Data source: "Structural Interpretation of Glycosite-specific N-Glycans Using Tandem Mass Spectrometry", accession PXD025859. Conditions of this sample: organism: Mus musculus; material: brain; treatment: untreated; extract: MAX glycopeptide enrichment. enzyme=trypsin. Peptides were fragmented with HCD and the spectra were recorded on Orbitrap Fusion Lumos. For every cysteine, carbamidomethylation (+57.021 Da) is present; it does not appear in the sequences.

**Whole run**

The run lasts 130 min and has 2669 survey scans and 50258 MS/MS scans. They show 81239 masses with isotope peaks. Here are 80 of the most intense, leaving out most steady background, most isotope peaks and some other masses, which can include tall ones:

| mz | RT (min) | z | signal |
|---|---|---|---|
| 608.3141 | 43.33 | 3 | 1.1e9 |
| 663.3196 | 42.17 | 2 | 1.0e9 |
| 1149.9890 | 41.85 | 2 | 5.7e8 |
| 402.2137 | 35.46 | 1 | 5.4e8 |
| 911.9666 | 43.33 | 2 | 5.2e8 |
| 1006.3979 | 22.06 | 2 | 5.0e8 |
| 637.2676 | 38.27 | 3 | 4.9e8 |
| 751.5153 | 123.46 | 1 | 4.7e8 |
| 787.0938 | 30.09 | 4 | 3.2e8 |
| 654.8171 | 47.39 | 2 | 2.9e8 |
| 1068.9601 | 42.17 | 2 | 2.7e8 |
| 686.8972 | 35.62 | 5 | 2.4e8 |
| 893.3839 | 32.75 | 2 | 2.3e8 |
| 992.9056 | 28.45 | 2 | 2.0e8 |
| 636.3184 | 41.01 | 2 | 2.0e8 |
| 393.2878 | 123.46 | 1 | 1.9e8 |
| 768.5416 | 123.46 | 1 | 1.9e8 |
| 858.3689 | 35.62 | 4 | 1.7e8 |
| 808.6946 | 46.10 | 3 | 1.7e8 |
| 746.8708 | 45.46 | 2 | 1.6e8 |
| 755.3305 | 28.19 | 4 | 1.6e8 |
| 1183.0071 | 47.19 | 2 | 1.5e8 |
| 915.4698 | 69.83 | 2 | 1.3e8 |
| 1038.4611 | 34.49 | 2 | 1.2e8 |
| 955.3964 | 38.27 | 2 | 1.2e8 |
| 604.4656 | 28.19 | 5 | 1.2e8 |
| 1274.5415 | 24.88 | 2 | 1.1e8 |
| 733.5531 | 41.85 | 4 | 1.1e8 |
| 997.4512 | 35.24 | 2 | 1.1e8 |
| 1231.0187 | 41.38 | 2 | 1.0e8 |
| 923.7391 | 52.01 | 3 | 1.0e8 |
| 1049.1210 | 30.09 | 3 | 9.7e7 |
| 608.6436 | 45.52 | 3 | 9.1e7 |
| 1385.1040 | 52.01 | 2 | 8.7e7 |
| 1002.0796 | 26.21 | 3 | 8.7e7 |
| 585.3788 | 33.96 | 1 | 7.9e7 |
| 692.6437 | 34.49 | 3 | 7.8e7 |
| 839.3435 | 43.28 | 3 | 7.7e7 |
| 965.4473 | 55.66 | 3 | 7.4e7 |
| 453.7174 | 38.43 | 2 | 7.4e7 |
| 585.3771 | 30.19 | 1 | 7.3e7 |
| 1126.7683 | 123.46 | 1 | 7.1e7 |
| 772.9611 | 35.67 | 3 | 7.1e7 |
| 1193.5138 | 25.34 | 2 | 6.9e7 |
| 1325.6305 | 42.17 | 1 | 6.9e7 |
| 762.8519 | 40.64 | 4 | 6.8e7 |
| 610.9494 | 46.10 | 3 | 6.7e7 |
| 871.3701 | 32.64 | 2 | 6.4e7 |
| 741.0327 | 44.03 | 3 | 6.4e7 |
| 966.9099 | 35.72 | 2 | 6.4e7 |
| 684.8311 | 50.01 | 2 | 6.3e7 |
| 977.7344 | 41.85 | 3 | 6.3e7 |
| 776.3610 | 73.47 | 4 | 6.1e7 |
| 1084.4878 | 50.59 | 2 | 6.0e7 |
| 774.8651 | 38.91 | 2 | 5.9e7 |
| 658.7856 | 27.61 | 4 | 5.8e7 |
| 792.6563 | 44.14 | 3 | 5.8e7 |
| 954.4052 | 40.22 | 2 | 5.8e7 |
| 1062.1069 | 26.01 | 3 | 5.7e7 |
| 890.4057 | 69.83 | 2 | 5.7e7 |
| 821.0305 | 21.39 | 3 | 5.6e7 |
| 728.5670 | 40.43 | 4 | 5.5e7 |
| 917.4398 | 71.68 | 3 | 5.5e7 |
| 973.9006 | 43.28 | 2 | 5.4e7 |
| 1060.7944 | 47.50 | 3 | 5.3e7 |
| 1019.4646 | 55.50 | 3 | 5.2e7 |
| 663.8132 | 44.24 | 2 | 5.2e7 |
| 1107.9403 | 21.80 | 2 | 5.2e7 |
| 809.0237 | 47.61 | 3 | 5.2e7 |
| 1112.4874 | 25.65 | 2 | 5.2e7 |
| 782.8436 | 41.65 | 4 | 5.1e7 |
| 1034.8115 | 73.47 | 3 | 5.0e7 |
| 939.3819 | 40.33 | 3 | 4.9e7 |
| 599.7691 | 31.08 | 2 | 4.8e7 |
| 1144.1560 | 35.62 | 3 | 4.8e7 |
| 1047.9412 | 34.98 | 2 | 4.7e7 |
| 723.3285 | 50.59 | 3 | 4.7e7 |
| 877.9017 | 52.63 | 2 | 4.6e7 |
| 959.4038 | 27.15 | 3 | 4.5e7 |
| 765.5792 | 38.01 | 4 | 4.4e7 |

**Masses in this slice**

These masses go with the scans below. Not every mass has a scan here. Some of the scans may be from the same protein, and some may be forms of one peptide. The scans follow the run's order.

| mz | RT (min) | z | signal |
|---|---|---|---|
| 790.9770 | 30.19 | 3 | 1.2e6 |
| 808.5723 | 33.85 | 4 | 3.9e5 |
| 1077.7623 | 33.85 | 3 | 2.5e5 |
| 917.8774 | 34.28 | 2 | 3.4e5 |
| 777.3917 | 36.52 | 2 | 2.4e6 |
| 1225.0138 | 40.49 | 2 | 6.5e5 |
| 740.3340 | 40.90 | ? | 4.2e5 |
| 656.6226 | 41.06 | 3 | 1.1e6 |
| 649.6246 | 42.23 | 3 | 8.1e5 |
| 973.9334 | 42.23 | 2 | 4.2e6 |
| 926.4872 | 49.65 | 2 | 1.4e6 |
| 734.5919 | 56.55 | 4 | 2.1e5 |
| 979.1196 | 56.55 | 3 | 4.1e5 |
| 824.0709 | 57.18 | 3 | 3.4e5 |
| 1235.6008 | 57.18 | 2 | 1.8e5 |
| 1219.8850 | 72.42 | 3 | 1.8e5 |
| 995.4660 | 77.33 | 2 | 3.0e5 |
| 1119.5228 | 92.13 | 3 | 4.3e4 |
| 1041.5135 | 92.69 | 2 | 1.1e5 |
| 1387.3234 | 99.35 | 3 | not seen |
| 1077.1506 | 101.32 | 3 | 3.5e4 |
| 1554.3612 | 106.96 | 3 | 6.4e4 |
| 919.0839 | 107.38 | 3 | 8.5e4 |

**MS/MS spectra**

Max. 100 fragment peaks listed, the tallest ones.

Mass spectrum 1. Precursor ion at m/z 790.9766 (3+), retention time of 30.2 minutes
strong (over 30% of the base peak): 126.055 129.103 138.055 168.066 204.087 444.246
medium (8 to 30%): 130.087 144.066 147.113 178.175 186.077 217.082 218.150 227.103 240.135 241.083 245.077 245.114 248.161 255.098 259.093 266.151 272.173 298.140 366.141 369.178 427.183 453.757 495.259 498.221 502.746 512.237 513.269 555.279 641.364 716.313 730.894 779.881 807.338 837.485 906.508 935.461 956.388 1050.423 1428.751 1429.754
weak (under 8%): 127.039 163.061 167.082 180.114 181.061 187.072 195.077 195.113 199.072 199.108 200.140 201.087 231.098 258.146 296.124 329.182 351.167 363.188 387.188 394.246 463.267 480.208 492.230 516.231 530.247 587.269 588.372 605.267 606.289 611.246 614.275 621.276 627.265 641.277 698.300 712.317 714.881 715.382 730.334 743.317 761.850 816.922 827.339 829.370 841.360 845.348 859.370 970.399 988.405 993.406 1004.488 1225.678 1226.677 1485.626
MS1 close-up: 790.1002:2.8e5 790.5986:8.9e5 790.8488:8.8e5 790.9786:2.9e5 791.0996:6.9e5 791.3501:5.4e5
Hits:
#1 DESEDTKEEEEGGEGEEEDTK (confidence 90%)
Source protein: Neurofilament light polypeptide (Nefl, P08551)
Ion assignments: 129.103 -> y1-H2O, 130.087 -> y1-NH3, 147.113 -> y1, 217.082 -> a2, 245.077 -> b2, 248.161 -> y2, 363.188 -> y3, 492.230 -> y4, 621.276 -> y5, 807.338 -> y7, 993.406 -> y9, 1050.423 -> y10

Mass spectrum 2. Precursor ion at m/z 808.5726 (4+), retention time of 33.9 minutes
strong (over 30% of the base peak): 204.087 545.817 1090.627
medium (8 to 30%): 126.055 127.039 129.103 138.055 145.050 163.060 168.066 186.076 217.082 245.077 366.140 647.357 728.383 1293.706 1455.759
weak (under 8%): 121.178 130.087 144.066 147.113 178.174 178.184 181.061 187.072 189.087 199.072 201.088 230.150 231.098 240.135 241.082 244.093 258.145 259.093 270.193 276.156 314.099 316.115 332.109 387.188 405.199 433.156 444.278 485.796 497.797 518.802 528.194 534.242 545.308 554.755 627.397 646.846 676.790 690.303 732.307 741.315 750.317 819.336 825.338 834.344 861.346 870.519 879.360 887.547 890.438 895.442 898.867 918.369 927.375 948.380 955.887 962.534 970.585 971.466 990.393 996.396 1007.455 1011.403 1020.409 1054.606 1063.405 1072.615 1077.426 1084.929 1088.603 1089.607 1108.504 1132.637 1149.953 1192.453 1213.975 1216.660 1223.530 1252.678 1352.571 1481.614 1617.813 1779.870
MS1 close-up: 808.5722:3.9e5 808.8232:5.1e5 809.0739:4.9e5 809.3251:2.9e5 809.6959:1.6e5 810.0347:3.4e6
Relative to scan 1, the neutral mass is about 860.35 Da heavier. Recurring here: that scan's b2 and y1. Shifted by that mass: scan 1's y2 to 1108.504 (y9 here), y3 to 1223.530 (y10 here), y4 to 1352.571 (y11 here), y5 to 1481.614 (y12 here).
Hits:
#1 DESEDTKEEEEGGEGEEEDTKESEEEEK (confidence 99%)
Source protein: Neurofilament light polypeptide (Nefl, P08551)
Ion assignments: 129.103 -> y1-H2O, 130.087 -> y1-NH3, 147.113 -> y1, 217.082 -> a2, 245.077 -> b2, 258.145 -> y2-H2O, 276.156 -> y2, 314.099 -> b3-H2O, 332.109 -> b3, 387.188 -> y3-H2O, 405.199 -> y3, 534.242 -> y4, 554.755 -> y9 2+, 676.790 -> y11 2+, 732.307 -> y6-H2O, 741.315 -> y12 2+, 750.317 -> y6, 825.338 -> y14-H2O 2+, 834.344 -> y14 2+, 861.346 -> y7-H2O, 879.360 -> y7, 898.867 -> y15 2+, 918.369 -> y16-H2O 2+, 927.375 -> y16 2+, 955.887 -> y17 2+, 996.396 -> y26 3+, 1007.455 -> y8, 1011.403 -> y18-H2O 2+, 1020.409 -> y18 2+, 1063.405 -> b9, 1084.929 -> y19 2+, 1108.504 -> y9, 1192.453 -> b10, 1213.975 -> y21 2+, 1223.530 -> y10, 1352.571 -> y11, 1481.614 -> y12

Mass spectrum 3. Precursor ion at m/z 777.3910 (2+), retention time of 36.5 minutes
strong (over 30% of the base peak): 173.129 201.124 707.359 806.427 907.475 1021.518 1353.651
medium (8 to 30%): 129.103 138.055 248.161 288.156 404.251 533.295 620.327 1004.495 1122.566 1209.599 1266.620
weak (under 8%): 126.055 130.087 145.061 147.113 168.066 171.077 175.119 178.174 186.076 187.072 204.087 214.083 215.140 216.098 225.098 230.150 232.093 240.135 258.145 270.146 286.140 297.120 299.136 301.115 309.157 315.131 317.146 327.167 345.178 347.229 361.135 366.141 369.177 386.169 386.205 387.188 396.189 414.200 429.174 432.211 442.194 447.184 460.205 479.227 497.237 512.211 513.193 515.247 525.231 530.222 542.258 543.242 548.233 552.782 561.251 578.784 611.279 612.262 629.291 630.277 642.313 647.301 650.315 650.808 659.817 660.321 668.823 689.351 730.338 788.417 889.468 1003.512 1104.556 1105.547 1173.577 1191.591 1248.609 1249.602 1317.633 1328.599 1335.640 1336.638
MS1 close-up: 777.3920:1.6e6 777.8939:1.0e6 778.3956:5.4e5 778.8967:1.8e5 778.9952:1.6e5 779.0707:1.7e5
Hits:
#1 SLSGSTNTVSSEGVTK (confidence 99%)
Source protein: Syntaxin-binding protein 5-like (Stxbp5l, Q5DQR4)
Ion assignments: 129.103 -> y1-H2O, 130.087 -> y1-NH3, 145.061 -> internal SG, 147.113 -> y1, 173.129 -> a2, 187.072 -> internal EG, 201.124 -> b2, 214.083 -> internal SGS-H2O, 216.098 -> internal TN, 230.150 -> y2-H2O, 232.093 -> internal SGS, 240.135 -> internal LSG-H2O, 248.161 -> y2, 258.145 -> internal LSG, 270.146 -> b3-H2O, 286.140 -> internal EGV, 288.156 -> b3, 299.136 -> internal TNT-H2O, 317.146 -> internal TNT, 327.167 -> b4-H2O, 345.178 -> b4, 347.229 -> y3, 361.135 -> internal SSEG, 387.188 -> internal EGVT, 404.251 -> y4, 414.200 -> b5-H2O, 432.211 -> b5, 515.247 -> b6-H2O, 533.295 -> y5, 552.782 -> y11-H2O 2+, 620.327 -> y6, 629.291 -> b7-H2O, 630.277 -> b7-NH3, 647.301 -> b7, 668.823 -> y14-NH3 2+, 689.351 -> y7-H2O, 707.359 -> y7, 730.338 -> b8-H2O, 788.417 -> y8-H2O, 806.427 -> y8, 889.468 -> y9-H2O, 907.475 -> y9, 1003.512 -> y10-H2O, 1004.495 -> y10-NH3, 1021.518 -> y10, 1104.556 -> y11-H2O, 1105.547 -> y11-NH3, 1122.566 -> y11, 1191.591 -> y12-H2O, 1209.599 -> y12, 1248.609 -> y13-H2O, 1249.602 -> y13-NH3, 1266.620 -> y13, 1335.640 -> y14-H2O, 1336.638 -> y14-H2O isotope, 1353.651 -> y14

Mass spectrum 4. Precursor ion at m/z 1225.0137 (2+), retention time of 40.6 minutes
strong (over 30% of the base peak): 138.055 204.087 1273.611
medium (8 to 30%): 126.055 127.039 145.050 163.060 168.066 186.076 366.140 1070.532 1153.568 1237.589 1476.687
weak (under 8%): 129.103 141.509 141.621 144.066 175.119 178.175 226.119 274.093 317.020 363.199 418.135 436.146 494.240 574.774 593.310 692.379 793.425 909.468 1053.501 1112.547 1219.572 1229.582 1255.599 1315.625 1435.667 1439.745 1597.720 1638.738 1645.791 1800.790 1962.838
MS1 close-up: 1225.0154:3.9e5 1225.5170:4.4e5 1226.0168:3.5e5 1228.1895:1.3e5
Hits:
#1 N[+1378.4757]YTVVMSTR (confidence 90%)
Source protein: Mammalian ependymin-related protein 1 (Epdr1, Q99M71)
Ion assignments: 138.055 -> HexNAc fragment oxonium, 144.066 -> HexNAc fragment oxonium, 168.066 -> HexNAc-2H2O oxonium, 175.119 -> y1, 186.076 -> HexNAc-H2O oxonium, 204.087 -> HexNAc oxonium, 363.199 -> y3, 366.140 -> HexHexNAc oxonium, 494.240 -> y4, 593.310 -> y5, 692.379 -> y6, 793.425 -> y7, 1070.532 -> Y0, 1273.611 -> Y1, 1476.687 -> Y2, 1638.738 -> Y3, 1800.790 -> Y4, 1962.838 -> Y5

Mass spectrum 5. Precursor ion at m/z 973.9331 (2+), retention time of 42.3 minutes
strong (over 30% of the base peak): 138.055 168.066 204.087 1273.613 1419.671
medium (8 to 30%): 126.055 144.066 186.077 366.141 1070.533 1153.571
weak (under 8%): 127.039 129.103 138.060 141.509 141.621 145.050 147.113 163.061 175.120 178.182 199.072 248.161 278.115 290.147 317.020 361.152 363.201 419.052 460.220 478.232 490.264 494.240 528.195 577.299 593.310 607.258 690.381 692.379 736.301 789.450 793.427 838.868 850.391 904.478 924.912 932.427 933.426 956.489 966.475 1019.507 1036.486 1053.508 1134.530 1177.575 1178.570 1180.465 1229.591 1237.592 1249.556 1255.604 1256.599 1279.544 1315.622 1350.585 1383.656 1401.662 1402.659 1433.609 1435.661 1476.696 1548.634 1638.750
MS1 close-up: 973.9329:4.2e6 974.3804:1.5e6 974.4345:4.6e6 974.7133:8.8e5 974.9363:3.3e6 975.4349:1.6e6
Hits:
#1 N[+876.3223]YTVVMSTR (confidence 90%)
Source protein: Mammalian ependymin-related protein 1 (Epdr1, Q99M71)
Ion assignments: 138.055 -> HexNAc fragment oxonium, 144.066 -> HexNAc fragment oxonium, 168.066 -> HexNAc-2H2O oxonium, 175.120 -> y1, 186.077 -> HexNAc-H2O oxonium, 204.087 -> HexNAc oxonium, 278.115 -> b2, 361.152 -> b3-H2O, 363.201 -> y3, 366.141 -> HexHexNAc oxonium, 460.220 -> b4-H2O, 478.232 -> b4, 494.240 -> y4, 528.195 -> Hex2HexNAc oxonium, 577.299 -> b5, 593.310 -> y5, 692.379 -> y6, 793.427 -> y7, 956.489 -> y8, 1070.533 -> Y0, 1273.613 -> Y1, 1419.671 -> Y1+Fuc, 1476.696 -> Y2, 1638.750 -> Y3

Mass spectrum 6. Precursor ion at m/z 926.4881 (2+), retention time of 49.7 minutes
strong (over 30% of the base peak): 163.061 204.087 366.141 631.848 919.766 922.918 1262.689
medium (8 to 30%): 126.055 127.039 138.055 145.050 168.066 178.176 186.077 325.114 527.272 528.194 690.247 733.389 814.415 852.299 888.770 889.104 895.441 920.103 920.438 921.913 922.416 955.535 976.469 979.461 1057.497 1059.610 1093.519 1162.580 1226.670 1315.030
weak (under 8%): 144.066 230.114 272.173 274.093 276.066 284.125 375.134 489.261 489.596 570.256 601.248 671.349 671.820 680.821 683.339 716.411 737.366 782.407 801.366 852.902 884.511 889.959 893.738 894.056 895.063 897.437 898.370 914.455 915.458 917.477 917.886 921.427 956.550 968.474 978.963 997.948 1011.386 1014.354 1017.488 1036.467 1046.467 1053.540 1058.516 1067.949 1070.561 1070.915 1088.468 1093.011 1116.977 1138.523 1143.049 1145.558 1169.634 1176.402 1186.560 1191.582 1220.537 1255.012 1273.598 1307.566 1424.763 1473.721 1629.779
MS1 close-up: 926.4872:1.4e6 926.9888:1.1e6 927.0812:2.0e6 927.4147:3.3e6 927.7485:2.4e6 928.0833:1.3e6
Hits:
#1 [-17.0265]-QTAASAGLVDAPAPSAASRK (confidence 90%)
Source protein: Synapsin-2 (Syn2, Q64332)
Ion assignments: 284.125 -> b3, 527.272 -> y11-NH3 2+, 570.256 -> b7, 683.339 -> b8, 716.411 -> y7, 782.407 -> b9, 897.437 -> b10, 917.477 -> precursor-H2O 2+, 955.535 -> y10, 968.474 -> b11, 1053.540 -> y11-NH3, 1070.561 -> y11, 1169.634 -> y12

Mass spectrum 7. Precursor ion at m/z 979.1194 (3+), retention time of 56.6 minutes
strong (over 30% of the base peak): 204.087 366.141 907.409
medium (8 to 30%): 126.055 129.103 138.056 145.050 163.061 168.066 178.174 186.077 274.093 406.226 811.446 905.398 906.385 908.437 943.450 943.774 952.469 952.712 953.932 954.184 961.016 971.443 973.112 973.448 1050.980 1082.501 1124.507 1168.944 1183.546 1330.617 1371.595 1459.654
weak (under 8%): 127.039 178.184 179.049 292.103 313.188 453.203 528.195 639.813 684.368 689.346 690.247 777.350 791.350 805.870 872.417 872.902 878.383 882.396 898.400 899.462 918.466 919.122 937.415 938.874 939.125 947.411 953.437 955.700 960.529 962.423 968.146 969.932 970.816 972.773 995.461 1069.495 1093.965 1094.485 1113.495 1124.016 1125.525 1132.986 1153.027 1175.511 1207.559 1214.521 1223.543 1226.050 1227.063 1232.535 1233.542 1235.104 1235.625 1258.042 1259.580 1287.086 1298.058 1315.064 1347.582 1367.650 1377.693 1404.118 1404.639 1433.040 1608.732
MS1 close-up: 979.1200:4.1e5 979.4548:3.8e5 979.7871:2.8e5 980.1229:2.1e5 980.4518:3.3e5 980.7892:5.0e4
Hits:
#1 KLVMNYSSSSQEMGDHQYTIICSEK (confidence 90%)
Source protein: Syntaxin-binding protein 5-like (Stxbp5l, Q5DQR4)
Ion assignments: 129.103 -> y1-H2O, 639.813 -> y10 2+, 791.350 -> y13 2+, 973.112 -> precursor-H2O 3+, 973.448 -> precursor-NH3 3+, 1093.965 -> b19 2+, 1124.507 -> y9-NH3, 1175.511 -> y20 2+, 1207.559 -> b11-H2O, 1223.543 -> y21-H2O 2+, 1232.535 -> y21 2+, 1287.086 -> b22 2+, 1298.058 -> y22 2+, 1330.617 -> b23 2+, 1347.582 -> y23 2+, 1404.118 -> y24 2+

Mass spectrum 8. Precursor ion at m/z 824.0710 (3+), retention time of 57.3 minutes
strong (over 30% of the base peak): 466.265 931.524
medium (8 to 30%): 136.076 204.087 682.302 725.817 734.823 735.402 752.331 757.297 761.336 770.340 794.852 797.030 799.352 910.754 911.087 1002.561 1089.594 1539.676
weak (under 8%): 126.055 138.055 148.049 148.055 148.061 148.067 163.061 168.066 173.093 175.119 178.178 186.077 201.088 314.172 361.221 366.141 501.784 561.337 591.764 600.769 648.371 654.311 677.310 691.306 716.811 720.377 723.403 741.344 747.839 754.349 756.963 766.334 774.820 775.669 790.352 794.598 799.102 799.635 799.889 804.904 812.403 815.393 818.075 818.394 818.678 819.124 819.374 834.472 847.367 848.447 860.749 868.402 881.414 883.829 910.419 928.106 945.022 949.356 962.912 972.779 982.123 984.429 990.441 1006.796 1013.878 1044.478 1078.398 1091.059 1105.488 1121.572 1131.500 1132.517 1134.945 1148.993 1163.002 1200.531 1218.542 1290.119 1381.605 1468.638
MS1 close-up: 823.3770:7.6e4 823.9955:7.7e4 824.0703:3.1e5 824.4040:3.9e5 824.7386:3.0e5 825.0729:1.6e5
Hits:
#1 SGYSTARSAYSSYSAPVSSSLSVR (confidence 99%)
Source protein: Neurofilament light polypeptide (Nefl, P08551)
Ion assignments: 136.076 -> imm. Y, 173.093 -> internal TA, 175.119 -> y1, 361.221 -> y3, 466.265 -> y9 2+, 501.784 -> y10 2+, 561.337 -> y5, 600.769 -> b12-H2O 2+, 648.371 -> y6, 682.302 -> b13-H2O 2+, 691.306 -> b13 2+, 725.817 -> b14-H2O 2+, 734.823 -> b14 2+, 735.402 -> y7, 761.336 -> b15-H2O 2+, 770.340 -> b15 2+, 818.394 -> precursor-NH3 3+, 834.472 -> y8, 868.402 -> b17 2+, 881.414 -> b9, 931.524 -> y9, 990.441 -> b20-NH3 2+, 1002.561 -> y10, 1044.478 -> b10, 1089.594 -> y11, 1131.500 -> b11, 1200.531 -> b12-H2O, 1218.542 -> b12, 1381.605 -> b13, 1468.638 -> b14, 1539.676 -> b15

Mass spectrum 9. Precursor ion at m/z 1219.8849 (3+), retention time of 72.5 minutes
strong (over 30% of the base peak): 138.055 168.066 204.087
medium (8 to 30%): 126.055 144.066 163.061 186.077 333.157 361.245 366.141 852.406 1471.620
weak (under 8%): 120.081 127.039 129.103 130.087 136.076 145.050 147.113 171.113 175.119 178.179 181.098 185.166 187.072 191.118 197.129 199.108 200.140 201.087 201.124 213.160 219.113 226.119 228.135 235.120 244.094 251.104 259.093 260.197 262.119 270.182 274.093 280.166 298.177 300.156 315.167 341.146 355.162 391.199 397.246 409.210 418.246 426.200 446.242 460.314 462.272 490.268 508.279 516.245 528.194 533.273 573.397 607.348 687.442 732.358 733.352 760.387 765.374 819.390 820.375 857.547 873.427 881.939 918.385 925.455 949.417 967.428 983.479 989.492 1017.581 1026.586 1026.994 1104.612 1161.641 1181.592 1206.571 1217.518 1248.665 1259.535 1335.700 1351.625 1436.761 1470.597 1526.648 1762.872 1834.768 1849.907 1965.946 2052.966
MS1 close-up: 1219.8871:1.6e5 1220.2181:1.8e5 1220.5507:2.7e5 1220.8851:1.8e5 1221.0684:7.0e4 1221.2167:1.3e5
Hits:
#1 [-17.0265]-QVPTVVIECDDNKENVPHEPDYEDSPCLYGR (confidence 90%)
Source protein: Phosphatase and actin regulator 1 (Phactr1, Q2M3X8)
Ion assignments: 136.076 -> imm. Y, 175.119 -> y1, 280.166 -> a3, 391.199 -> b4-H2O, 409.210 -> b4, 490.268 -> b5-H2O, 508.279 -> b5, 607.348 -> b6, 765.374 -> y6, 852.406 -> y7, 949.417 -> y8-H2O, 967.428 -> y8, 1259.535 -> y10, 1471.620 -> y12, 1834.768 -> y15

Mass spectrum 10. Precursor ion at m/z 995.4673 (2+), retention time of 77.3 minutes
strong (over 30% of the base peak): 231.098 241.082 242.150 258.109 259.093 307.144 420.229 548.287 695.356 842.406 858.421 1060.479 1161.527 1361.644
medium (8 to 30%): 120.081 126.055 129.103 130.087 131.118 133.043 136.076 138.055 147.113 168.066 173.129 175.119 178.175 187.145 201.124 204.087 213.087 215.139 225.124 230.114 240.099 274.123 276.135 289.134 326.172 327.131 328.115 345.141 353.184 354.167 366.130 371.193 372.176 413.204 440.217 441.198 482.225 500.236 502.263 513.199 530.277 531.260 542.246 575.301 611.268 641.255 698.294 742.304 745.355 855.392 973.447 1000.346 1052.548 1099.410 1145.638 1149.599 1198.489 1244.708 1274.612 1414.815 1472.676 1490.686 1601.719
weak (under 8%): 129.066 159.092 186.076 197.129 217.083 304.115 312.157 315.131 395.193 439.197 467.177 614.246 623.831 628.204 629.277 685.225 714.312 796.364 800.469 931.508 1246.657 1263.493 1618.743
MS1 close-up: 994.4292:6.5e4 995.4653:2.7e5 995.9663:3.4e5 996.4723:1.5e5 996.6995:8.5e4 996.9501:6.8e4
Hits:
#1 EEIQESLTSDYFQICK (confidence 99%)
Source protein: Syntaxin-binding protein 5-like (Stxbp5l, Q5DQR4)
Ion assignments: 120.081 -> imm. F, 129.103 -> y1-H2O, 130.087 -> y1-NH3, 133.043 -> imm. C(cam), 136.076 -> imm. Y, 147.113 -> y1, 173.129 -> internal SL-CO, 187.145 -> internal LT-CO, 197.129 -> internal LT-H2O, 201.124 -> internal SL, 215.139 -> internal LT, 217.083 -> internal ES, 230.114 -> internal QE-CO, 231.098 -> a2, 240.099 -> internal QE-H2O, 241.082 -> b2-H2O, 242.150 -> internal IQ, 258.109 -> internal QE, 259.093 -> b2, 274.123 -> internal IC, 276.135 -> internal FQ, 289.134 -> y2-H2O, 304.115 -> internal TSD, 307.144 -> y2, 327.131 -> internal QES-H2O, 345.141 -> internal QES, 353.184 -> internal EIQ-H2O, 354.167 -> b3-H2O, 366.130 -> internal SDY, 371.193 -> internal EIQ, 372.176 -> b3, 420.229 -> y3, 439.197 -> internal YFQ, 467.177 -> internal TSDY, 482.225 -> b4-H2O, 500.236 -> b4, 513.199 -> internal SDYF, 530.277 -> y4-H2O, 531.260 -> y4-NH3, 548.287 -> y4, 611.268 -> b5-H2O, 629.277 -> b5, 695.356 -> y5, 698.294 -> b6-H2O, 858.421 -> y6, 973.447 -> y7, 1060.479 -> y8, 1161.527 -> y9, 1274.612 -> y10, 1361.644 -> y11, 1472.676 -> y12-H2O, 1490.686 -> y12, 1601.719 -> y13-NH3, 1618.743 -> y13

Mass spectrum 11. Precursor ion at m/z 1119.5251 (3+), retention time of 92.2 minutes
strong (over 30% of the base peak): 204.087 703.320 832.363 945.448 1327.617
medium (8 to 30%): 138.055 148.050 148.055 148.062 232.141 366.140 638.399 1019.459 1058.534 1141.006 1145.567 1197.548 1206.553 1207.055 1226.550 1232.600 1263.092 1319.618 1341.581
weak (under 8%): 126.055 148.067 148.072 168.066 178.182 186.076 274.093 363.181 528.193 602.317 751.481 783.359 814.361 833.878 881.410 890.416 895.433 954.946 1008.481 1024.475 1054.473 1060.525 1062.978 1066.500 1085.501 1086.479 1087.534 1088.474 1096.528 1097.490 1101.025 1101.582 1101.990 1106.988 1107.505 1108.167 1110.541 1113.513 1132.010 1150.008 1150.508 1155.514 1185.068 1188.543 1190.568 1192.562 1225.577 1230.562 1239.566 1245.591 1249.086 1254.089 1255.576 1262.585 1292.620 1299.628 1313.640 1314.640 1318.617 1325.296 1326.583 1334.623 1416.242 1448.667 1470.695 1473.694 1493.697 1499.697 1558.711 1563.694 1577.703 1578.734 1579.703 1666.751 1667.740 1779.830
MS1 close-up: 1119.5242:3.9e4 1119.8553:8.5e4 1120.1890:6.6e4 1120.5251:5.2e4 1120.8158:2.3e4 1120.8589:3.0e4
Hits:
#1 KTQQFFDEMADPDLLEESSSLLEPNEMGR (confidence 99%)
Source protein: Isoform A1-I of V-type proton ATPase 116 kDa subunit a 1 (Atp6v0a1, Q9Z1G4-2) (or a close relative)
Ion assignments: 232.141 -> y2, 363.181 -> y3, 703.320 -> y6, 814.361 -> y7-H2O, 832.363 -> y7, 833.878 -> b14 2+, 881.410 -> b15-H2O 2+, 890.416 -> b15 2+, 895.433 -> b7, 945.448 -> y8, 954.946 -> b16 2+, 1008.481 -> y18 2+, 1019.459 -> b17 2+, 1024.475 -> b8, 1054.473 -> b18-NH3 2+, 1058.534 -> y9, 1062.978 -> b18 2+, 1097.490 -> b19-H2O 2+, 1113.513 -> precursor-H2O 3+, 1141.006 -> b20-H2O 2+, 1145.567 -> y10, 1150.008 -> b20 2+, 1150.508 -> b20 2+ isotope, 1155.514 -> b9, 1197.548 -> b21-H2O 2+, 1206.553 -> b21 2+, 1207.055 -> b21 2+ isotope, 1226.550 -> b10, 1232.600 -> y11, 1254.089 -> b22-H2O 2+, 1263.092 -> b22 2+, 1318.617 -> b23-H2O 2+, 1319.618 -> y12, 1327.617 -> b23 2+, 1341.581 -> b11, 1448.667 -> y13, 1577.703 -> y14, 1666.751 -> b14, 1779.830 -> b15

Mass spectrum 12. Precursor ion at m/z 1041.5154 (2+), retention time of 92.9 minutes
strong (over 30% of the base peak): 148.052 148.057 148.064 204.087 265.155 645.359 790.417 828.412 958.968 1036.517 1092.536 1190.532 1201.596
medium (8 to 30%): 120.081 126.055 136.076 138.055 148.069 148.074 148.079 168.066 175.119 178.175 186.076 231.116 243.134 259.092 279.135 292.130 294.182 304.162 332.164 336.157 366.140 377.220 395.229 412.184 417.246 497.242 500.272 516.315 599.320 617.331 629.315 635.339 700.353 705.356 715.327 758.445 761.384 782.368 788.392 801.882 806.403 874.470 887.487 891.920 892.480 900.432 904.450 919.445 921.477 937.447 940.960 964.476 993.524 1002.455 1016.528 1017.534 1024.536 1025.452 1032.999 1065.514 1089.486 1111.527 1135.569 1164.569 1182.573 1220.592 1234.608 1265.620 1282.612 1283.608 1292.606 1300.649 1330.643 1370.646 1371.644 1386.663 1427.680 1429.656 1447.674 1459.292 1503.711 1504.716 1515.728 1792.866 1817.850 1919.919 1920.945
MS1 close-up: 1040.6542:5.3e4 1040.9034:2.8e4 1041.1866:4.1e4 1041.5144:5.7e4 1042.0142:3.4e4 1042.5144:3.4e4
Hits:
#1 LSFTSVGSITSGYSQSSQVF (confidence 90%)
Source protein: Neurofilament light polypeptide (Nefl, P08551)
Ion assignments: 120.081 -> imm. F, 136.076 -> imm. Y, 265.155 -> y2, 617.331 -> b6-H2O, 635.339 -> b6, 761.384 -> b8-H2O, 782.368 -> y7, 874.470 -> b9-H2O, 892.480 -> b9, 993.524 -> b10, 1002.455 -> y9, 1032.999 -> precursor-NH3 2+, 1089.486 -> y10, 1190.532 -> y11, 1300.649 -> b13, 1429.656 -> y14-H2O, 1447.674 -> y14, 1515.728 -> b15, 1817.850 -> b18

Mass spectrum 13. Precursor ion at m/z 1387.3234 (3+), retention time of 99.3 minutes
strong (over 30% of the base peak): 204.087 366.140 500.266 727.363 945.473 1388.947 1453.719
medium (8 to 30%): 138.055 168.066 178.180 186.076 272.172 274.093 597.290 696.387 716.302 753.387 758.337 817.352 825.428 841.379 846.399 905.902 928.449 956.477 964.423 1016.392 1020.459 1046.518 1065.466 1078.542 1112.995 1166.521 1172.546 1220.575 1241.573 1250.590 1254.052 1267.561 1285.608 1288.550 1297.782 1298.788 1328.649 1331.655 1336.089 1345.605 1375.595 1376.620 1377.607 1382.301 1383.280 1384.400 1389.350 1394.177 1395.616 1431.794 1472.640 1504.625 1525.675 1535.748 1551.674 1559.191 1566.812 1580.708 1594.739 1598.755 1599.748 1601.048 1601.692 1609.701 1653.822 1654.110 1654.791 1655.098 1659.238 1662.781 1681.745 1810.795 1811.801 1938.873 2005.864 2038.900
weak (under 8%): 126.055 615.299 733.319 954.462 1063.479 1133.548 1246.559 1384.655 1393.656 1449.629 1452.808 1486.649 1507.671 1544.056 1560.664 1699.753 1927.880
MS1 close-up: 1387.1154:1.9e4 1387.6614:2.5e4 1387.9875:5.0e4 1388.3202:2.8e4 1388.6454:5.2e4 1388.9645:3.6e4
Hits:
#1 DGELSISNEDDSLEN[+0.9840]GQSLSSSQLSLPALSEMEPVPMPR (confidence 50%)
#2 DGELSISNEDDSLENGQ[+0.9840]SLSSSQLSLPALSEMEPVPMPR (confidence 20%)
#3 DGELSISNEDDSLENGQSLSSSQLSLPALSEMEPVPMPR with an M+1 precursor (confidence 10%)
#4 other (confidence 20%)
Source protein: Phosphatase and actin regulator 1 (Phactr1, Q2M3X8), if the peptide is right
Ion assignments for the leading candidate: 272.172 -> y2, 500.266 -> y4, 597.290 -> b6-H2O, 615.299 -> b6, 696.387 -> y6, 727.363 -> y13 2+, 825.428 -> y7, 956.477 -> y8, 1078.542 -> y20 2+, 1172.546 -> y10, 1328.649 -> y25 2+, 1375.595 -> b13, 1384.655 -> y26-NH3 2+, 1453.719 -> y13, 1504.625 -> b14, 1566.812 -> y14, 1599.748 -> y30-NH3 2+, 1653.822 -> y15

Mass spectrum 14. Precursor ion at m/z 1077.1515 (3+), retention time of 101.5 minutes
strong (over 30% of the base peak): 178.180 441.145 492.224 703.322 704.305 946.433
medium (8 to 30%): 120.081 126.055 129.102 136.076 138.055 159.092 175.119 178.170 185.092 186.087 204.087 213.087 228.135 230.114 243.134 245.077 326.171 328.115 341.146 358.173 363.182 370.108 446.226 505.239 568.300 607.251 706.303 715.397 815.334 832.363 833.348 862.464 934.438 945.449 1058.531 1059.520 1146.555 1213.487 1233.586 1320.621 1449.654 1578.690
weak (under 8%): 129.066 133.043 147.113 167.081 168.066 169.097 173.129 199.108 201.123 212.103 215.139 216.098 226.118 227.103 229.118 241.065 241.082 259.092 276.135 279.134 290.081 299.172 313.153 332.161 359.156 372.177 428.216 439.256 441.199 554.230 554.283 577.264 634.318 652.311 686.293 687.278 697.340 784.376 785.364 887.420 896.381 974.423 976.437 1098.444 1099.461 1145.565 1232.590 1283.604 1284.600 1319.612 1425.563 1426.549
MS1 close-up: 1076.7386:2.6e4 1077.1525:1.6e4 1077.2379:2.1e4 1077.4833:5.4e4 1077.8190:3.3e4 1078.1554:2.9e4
Hits:
#1 TQQFFDEMADPDLLEESSSLLEPN[+0.9840]EMGR (confidence 98%)
Source protein: Isoform A1-I of V-type proton ATPase 116 kDa subunit a 1 (Atp6v0a1, Q9Z1G4-2) (or a close relative)
Ion assignments: 120.081 -> imm. F, 173.129 -> internal SL-CO, 175.119 -> y1, 199.108 -> internal EP-CO, 201.123 -> internal SL, 212.103 -> b2-H2O, 213.087 -> b2-NH3, 215.139 -> internal LE-CO, 227.103 -> internal EP, 229.118 -> internal DL, 230.114 -> b2, 241.082 -> internal EE-H2O, 243.134 -> internal LE, 245.077 -> internal DE, 259.092 -> internal EE, 276.135 -> internal QF, 326.171 -> internal PDL, 328.115 -> internal DPD, 341.146 -> b3-NH3, 358.173 -> b3, 363.182 -> y3, 372.177 -> internal LEE, 439.256 -> internal PDLL, 441.199 -> internal DPDL, 492.224 -> y4, 505.239 -> b4, 568.300 -> internal PDLLE, 607.251 -> y5, 652.311 -> b5, 686.293 -> y6-H2O, 687.278 -> y6-NH3, 697.340 -> internal PDLLEE, 704.305 -> y6, 815.334 -> y7-H2O, 833.348 -> y7, 896.381 -> b7, 946.433 -> y8, 1059.520 -> y9, 1146.555 -> y10, 1213.487 -> b10, 1233.586 -> y11, 1320.621 -> y12, 1425.563 -> b12, 1449.654 -> y13, 1578.690 -> y14

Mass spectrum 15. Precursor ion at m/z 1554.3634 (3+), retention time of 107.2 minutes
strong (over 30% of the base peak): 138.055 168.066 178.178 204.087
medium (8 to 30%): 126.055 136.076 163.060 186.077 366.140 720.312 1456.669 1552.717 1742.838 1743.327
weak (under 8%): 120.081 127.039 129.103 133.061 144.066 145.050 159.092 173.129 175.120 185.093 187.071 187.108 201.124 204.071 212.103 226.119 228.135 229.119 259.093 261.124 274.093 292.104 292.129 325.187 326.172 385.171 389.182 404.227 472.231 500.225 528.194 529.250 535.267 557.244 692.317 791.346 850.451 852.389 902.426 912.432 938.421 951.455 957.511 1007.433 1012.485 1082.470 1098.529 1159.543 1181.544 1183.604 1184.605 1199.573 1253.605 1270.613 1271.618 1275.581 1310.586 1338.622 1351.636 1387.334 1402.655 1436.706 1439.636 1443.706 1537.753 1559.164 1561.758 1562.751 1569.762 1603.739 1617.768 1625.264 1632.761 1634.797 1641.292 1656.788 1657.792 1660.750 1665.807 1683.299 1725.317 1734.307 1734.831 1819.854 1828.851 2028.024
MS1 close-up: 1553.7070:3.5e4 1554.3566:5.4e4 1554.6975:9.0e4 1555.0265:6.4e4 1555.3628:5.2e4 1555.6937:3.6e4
Hits:
#1 YQAHGYAFSGVEELLYSLGEATFVNMTQR carrying about 1379 Da of N-glycan of unsettled composition, taking the precursor as the M+1 isotope peak (confidence 90%)
Source protein: Prenylcysteine oxidase 1-like (Pcyox1l, Q8C7K6)
Ion assignments: 120.081 -> imm. F, 136.076 -> imm. Y, 138.055 -> HexNAc fragment oxonium, 144.066 -> HexNAc fragment oxonium, 168.066 -> HexNAc-2H2O oxonium, 173.129 -> internal SL-CO, 175.120 -> y1, 186.077 -> HexNAc-H2O oxonium, 187.071 -> internal GE, 201.124 -> internal SL, 204.087 -> HexNAc oxonium, 229.119 -> internal VE, 259.093 -> internal EE, 292.129 -> b2, 366.140 -> HexHexNAc oxonium, 404.227 -> y3, 472.231 -> a4, 500.225 -> b4, 528.194 -> Hex2HexNAc oxonium, 529.250 -> a5, 535.267 -> y4, 557.244 -> b5, 692.317 -> a6, 720.312 -> b6, 791.346 -> b7, 938.421 -> b8, 1007.433 -> b9-H2O, 1082.470 -> b10, 1181.544 -> b11, 1253.605 -> y11, 1310.586 -> b12, 1436.706 -> y13-NH3, 1439.636 -> b13, 1552.717 -> b14, 1641.292 -> Y0 2+, 1665.807 -> b15, 1742.838 -> Y1 2+, 1743.327 -> Y1 2+ isotope, 1828.851 -> b16

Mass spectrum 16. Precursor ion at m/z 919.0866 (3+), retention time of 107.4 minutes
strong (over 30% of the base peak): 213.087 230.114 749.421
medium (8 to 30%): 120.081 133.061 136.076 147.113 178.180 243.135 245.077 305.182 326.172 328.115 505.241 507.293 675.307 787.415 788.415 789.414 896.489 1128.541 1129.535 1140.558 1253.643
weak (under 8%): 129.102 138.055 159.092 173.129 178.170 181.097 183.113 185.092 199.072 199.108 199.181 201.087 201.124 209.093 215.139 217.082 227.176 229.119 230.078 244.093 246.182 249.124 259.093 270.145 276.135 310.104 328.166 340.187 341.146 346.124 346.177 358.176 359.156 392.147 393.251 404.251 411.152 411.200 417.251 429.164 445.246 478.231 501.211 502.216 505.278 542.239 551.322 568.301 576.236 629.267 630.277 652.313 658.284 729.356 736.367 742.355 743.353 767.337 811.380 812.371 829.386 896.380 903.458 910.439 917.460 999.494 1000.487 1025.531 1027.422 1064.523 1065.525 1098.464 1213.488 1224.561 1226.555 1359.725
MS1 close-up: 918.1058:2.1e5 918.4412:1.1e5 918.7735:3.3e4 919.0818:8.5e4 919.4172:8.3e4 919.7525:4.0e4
Against scan 14, this peptide measures about 474.19 Da lighter. Recurring here: scan 14's b2, b3, b4, b5, b7 and b10. Shifted by that mass: scan 14's y5 to 133.061 (y1 here), y7 to 359.156 (y3 here).
Hits:
#1 TQQFFDEMADPDLLEESSSLLEPN (confidence 90%)
Source protein: Isoform A1-I of V-type proton ATPase 116 kDa subunit a 1 (Atp6v0a1, Q9Z1G4-2) (or a close relative)
Ion assignments: 120.081 -> imm. F, 133.061 -> y1, 213.087 -> b2-NH3, 230.114 -> b2, 326.172 -> internal PDL, 328.115 -> internal DPD, 340.187 -> internal LEP, 341.146 -> b3-NH3, 346.124 -> internal EES, 358.176 -> b3, 359.156 -> y3, 392.147 -> internal FDE, 505.241 -> b4, 568.301 -> y5-NH3, 652.313 -> b5, 767.337 -> b6, 896.380 -> b7, 1027.422 -> b8, 1098.464 -> b9, 1213.488 -> b10

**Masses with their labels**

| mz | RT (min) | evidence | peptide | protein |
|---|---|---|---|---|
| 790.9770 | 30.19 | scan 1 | DESEDTKEEEEGGEGEEEDTK | Nefl |
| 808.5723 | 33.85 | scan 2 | DESEDTKEEEEGGEGEEEDTKESEEEEK | Nefl |
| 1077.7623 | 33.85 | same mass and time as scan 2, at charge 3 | DESEDTKEEEEGGEGEEEDTKESEEEEK | Nefl |
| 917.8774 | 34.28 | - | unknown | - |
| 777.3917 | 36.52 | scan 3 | SLSGSTNTVSSEGVTK | Stxbp5l |
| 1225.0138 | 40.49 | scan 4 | N[+1378.4757]YTVVMSTR | Epdr1 |
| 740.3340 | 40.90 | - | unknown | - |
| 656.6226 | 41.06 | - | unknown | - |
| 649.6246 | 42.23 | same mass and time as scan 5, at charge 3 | N[+876.3223]YTVVMSTR | Epdr1 |
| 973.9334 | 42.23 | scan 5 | N[+876.3223]YTVVMSTR | Epdr1 |
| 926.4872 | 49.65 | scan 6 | [-17.0265]-QTAASAGLVDAPAPSAASRK | Syn2 |
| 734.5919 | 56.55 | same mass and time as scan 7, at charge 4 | KLVMNYSSSSQEMGDHQYTIICSEK | Stxbp5l |
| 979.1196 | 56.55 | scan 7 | KLVMNYSSSSQEMGDHQYTIICSEK | Stxbp5l |
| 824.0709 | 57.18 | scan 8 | SGYSTARSAYSSYSAPVSSSLSVR | Nefl |
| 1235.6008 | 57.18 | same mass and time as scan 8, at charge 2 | SGYSTARSAYSSYSAPVSSSLSVR | Nefl |
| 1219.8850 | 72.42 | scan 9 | [-17.0265]-QVPTVVIECDDNKENVPHEPDYEDSPCLYGR | Phactr1 |
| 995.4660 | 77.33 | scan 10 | EEIQESLTSDYFQICK | Stxbp5l |
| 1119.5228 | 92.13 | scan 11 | KTQQFFDEMADPDLLEESSSLLEPNEMGR | Atp6v0a1 (or a close relative) |
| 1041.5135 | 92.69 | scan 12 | LSFTSVGSITSGYSQSSQVF | Nefl |
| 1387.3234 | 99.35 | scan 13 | DGELSISNEDDSLEN[+0.9840]GQSLSSSQLSLPALSEMEPVPMPR (only a guess) | Phactr1, if the peptide is right |
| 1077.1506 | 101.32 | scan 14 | TQQFFDEMADPDLLEESSSLLEPN[+0.9840]EMGR | Atp6v0a1 (or a close relative) |
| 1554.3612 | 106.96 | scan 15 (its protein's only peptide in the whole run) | YQAHGYAFSGVEELLYSLGEATFVNMTQR carrying about 1379 Da of N-glycan of unsettled composition, taking the precursor as the M+1 isotope peak | Pcyox1l (rests on one peptide) |
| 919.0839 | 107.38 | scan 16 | TQQFFDEMADPDLLEESSSLLEPN | Atp6v0a1 (or a close relative) |

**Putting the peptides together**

- Scans 1, 2, 8 and 12: 4 peptides of Neurofilament light polypeptide (Nefl, P08551). These scans cover residues 31-54, 401-420 and 501-528 of its 543 residues.
- Scans 3, 7 and 10: 3 peptides of Syntaxin-binding protein 5-like (Stxbp5l, Q5DQR4). These scans cover residues 47-62, 588-603 and 931-955 of its 1185 residues.
- Scans 11, 14 and 16: 3 peptides of Isoform A1-I of V-type proton ATPase 116 kDa subunit a 1 (Atp6v0a1, Q9Z1G4-2). These scans cover residues 134-162 of its 838 residues. Each could also come from a close relative.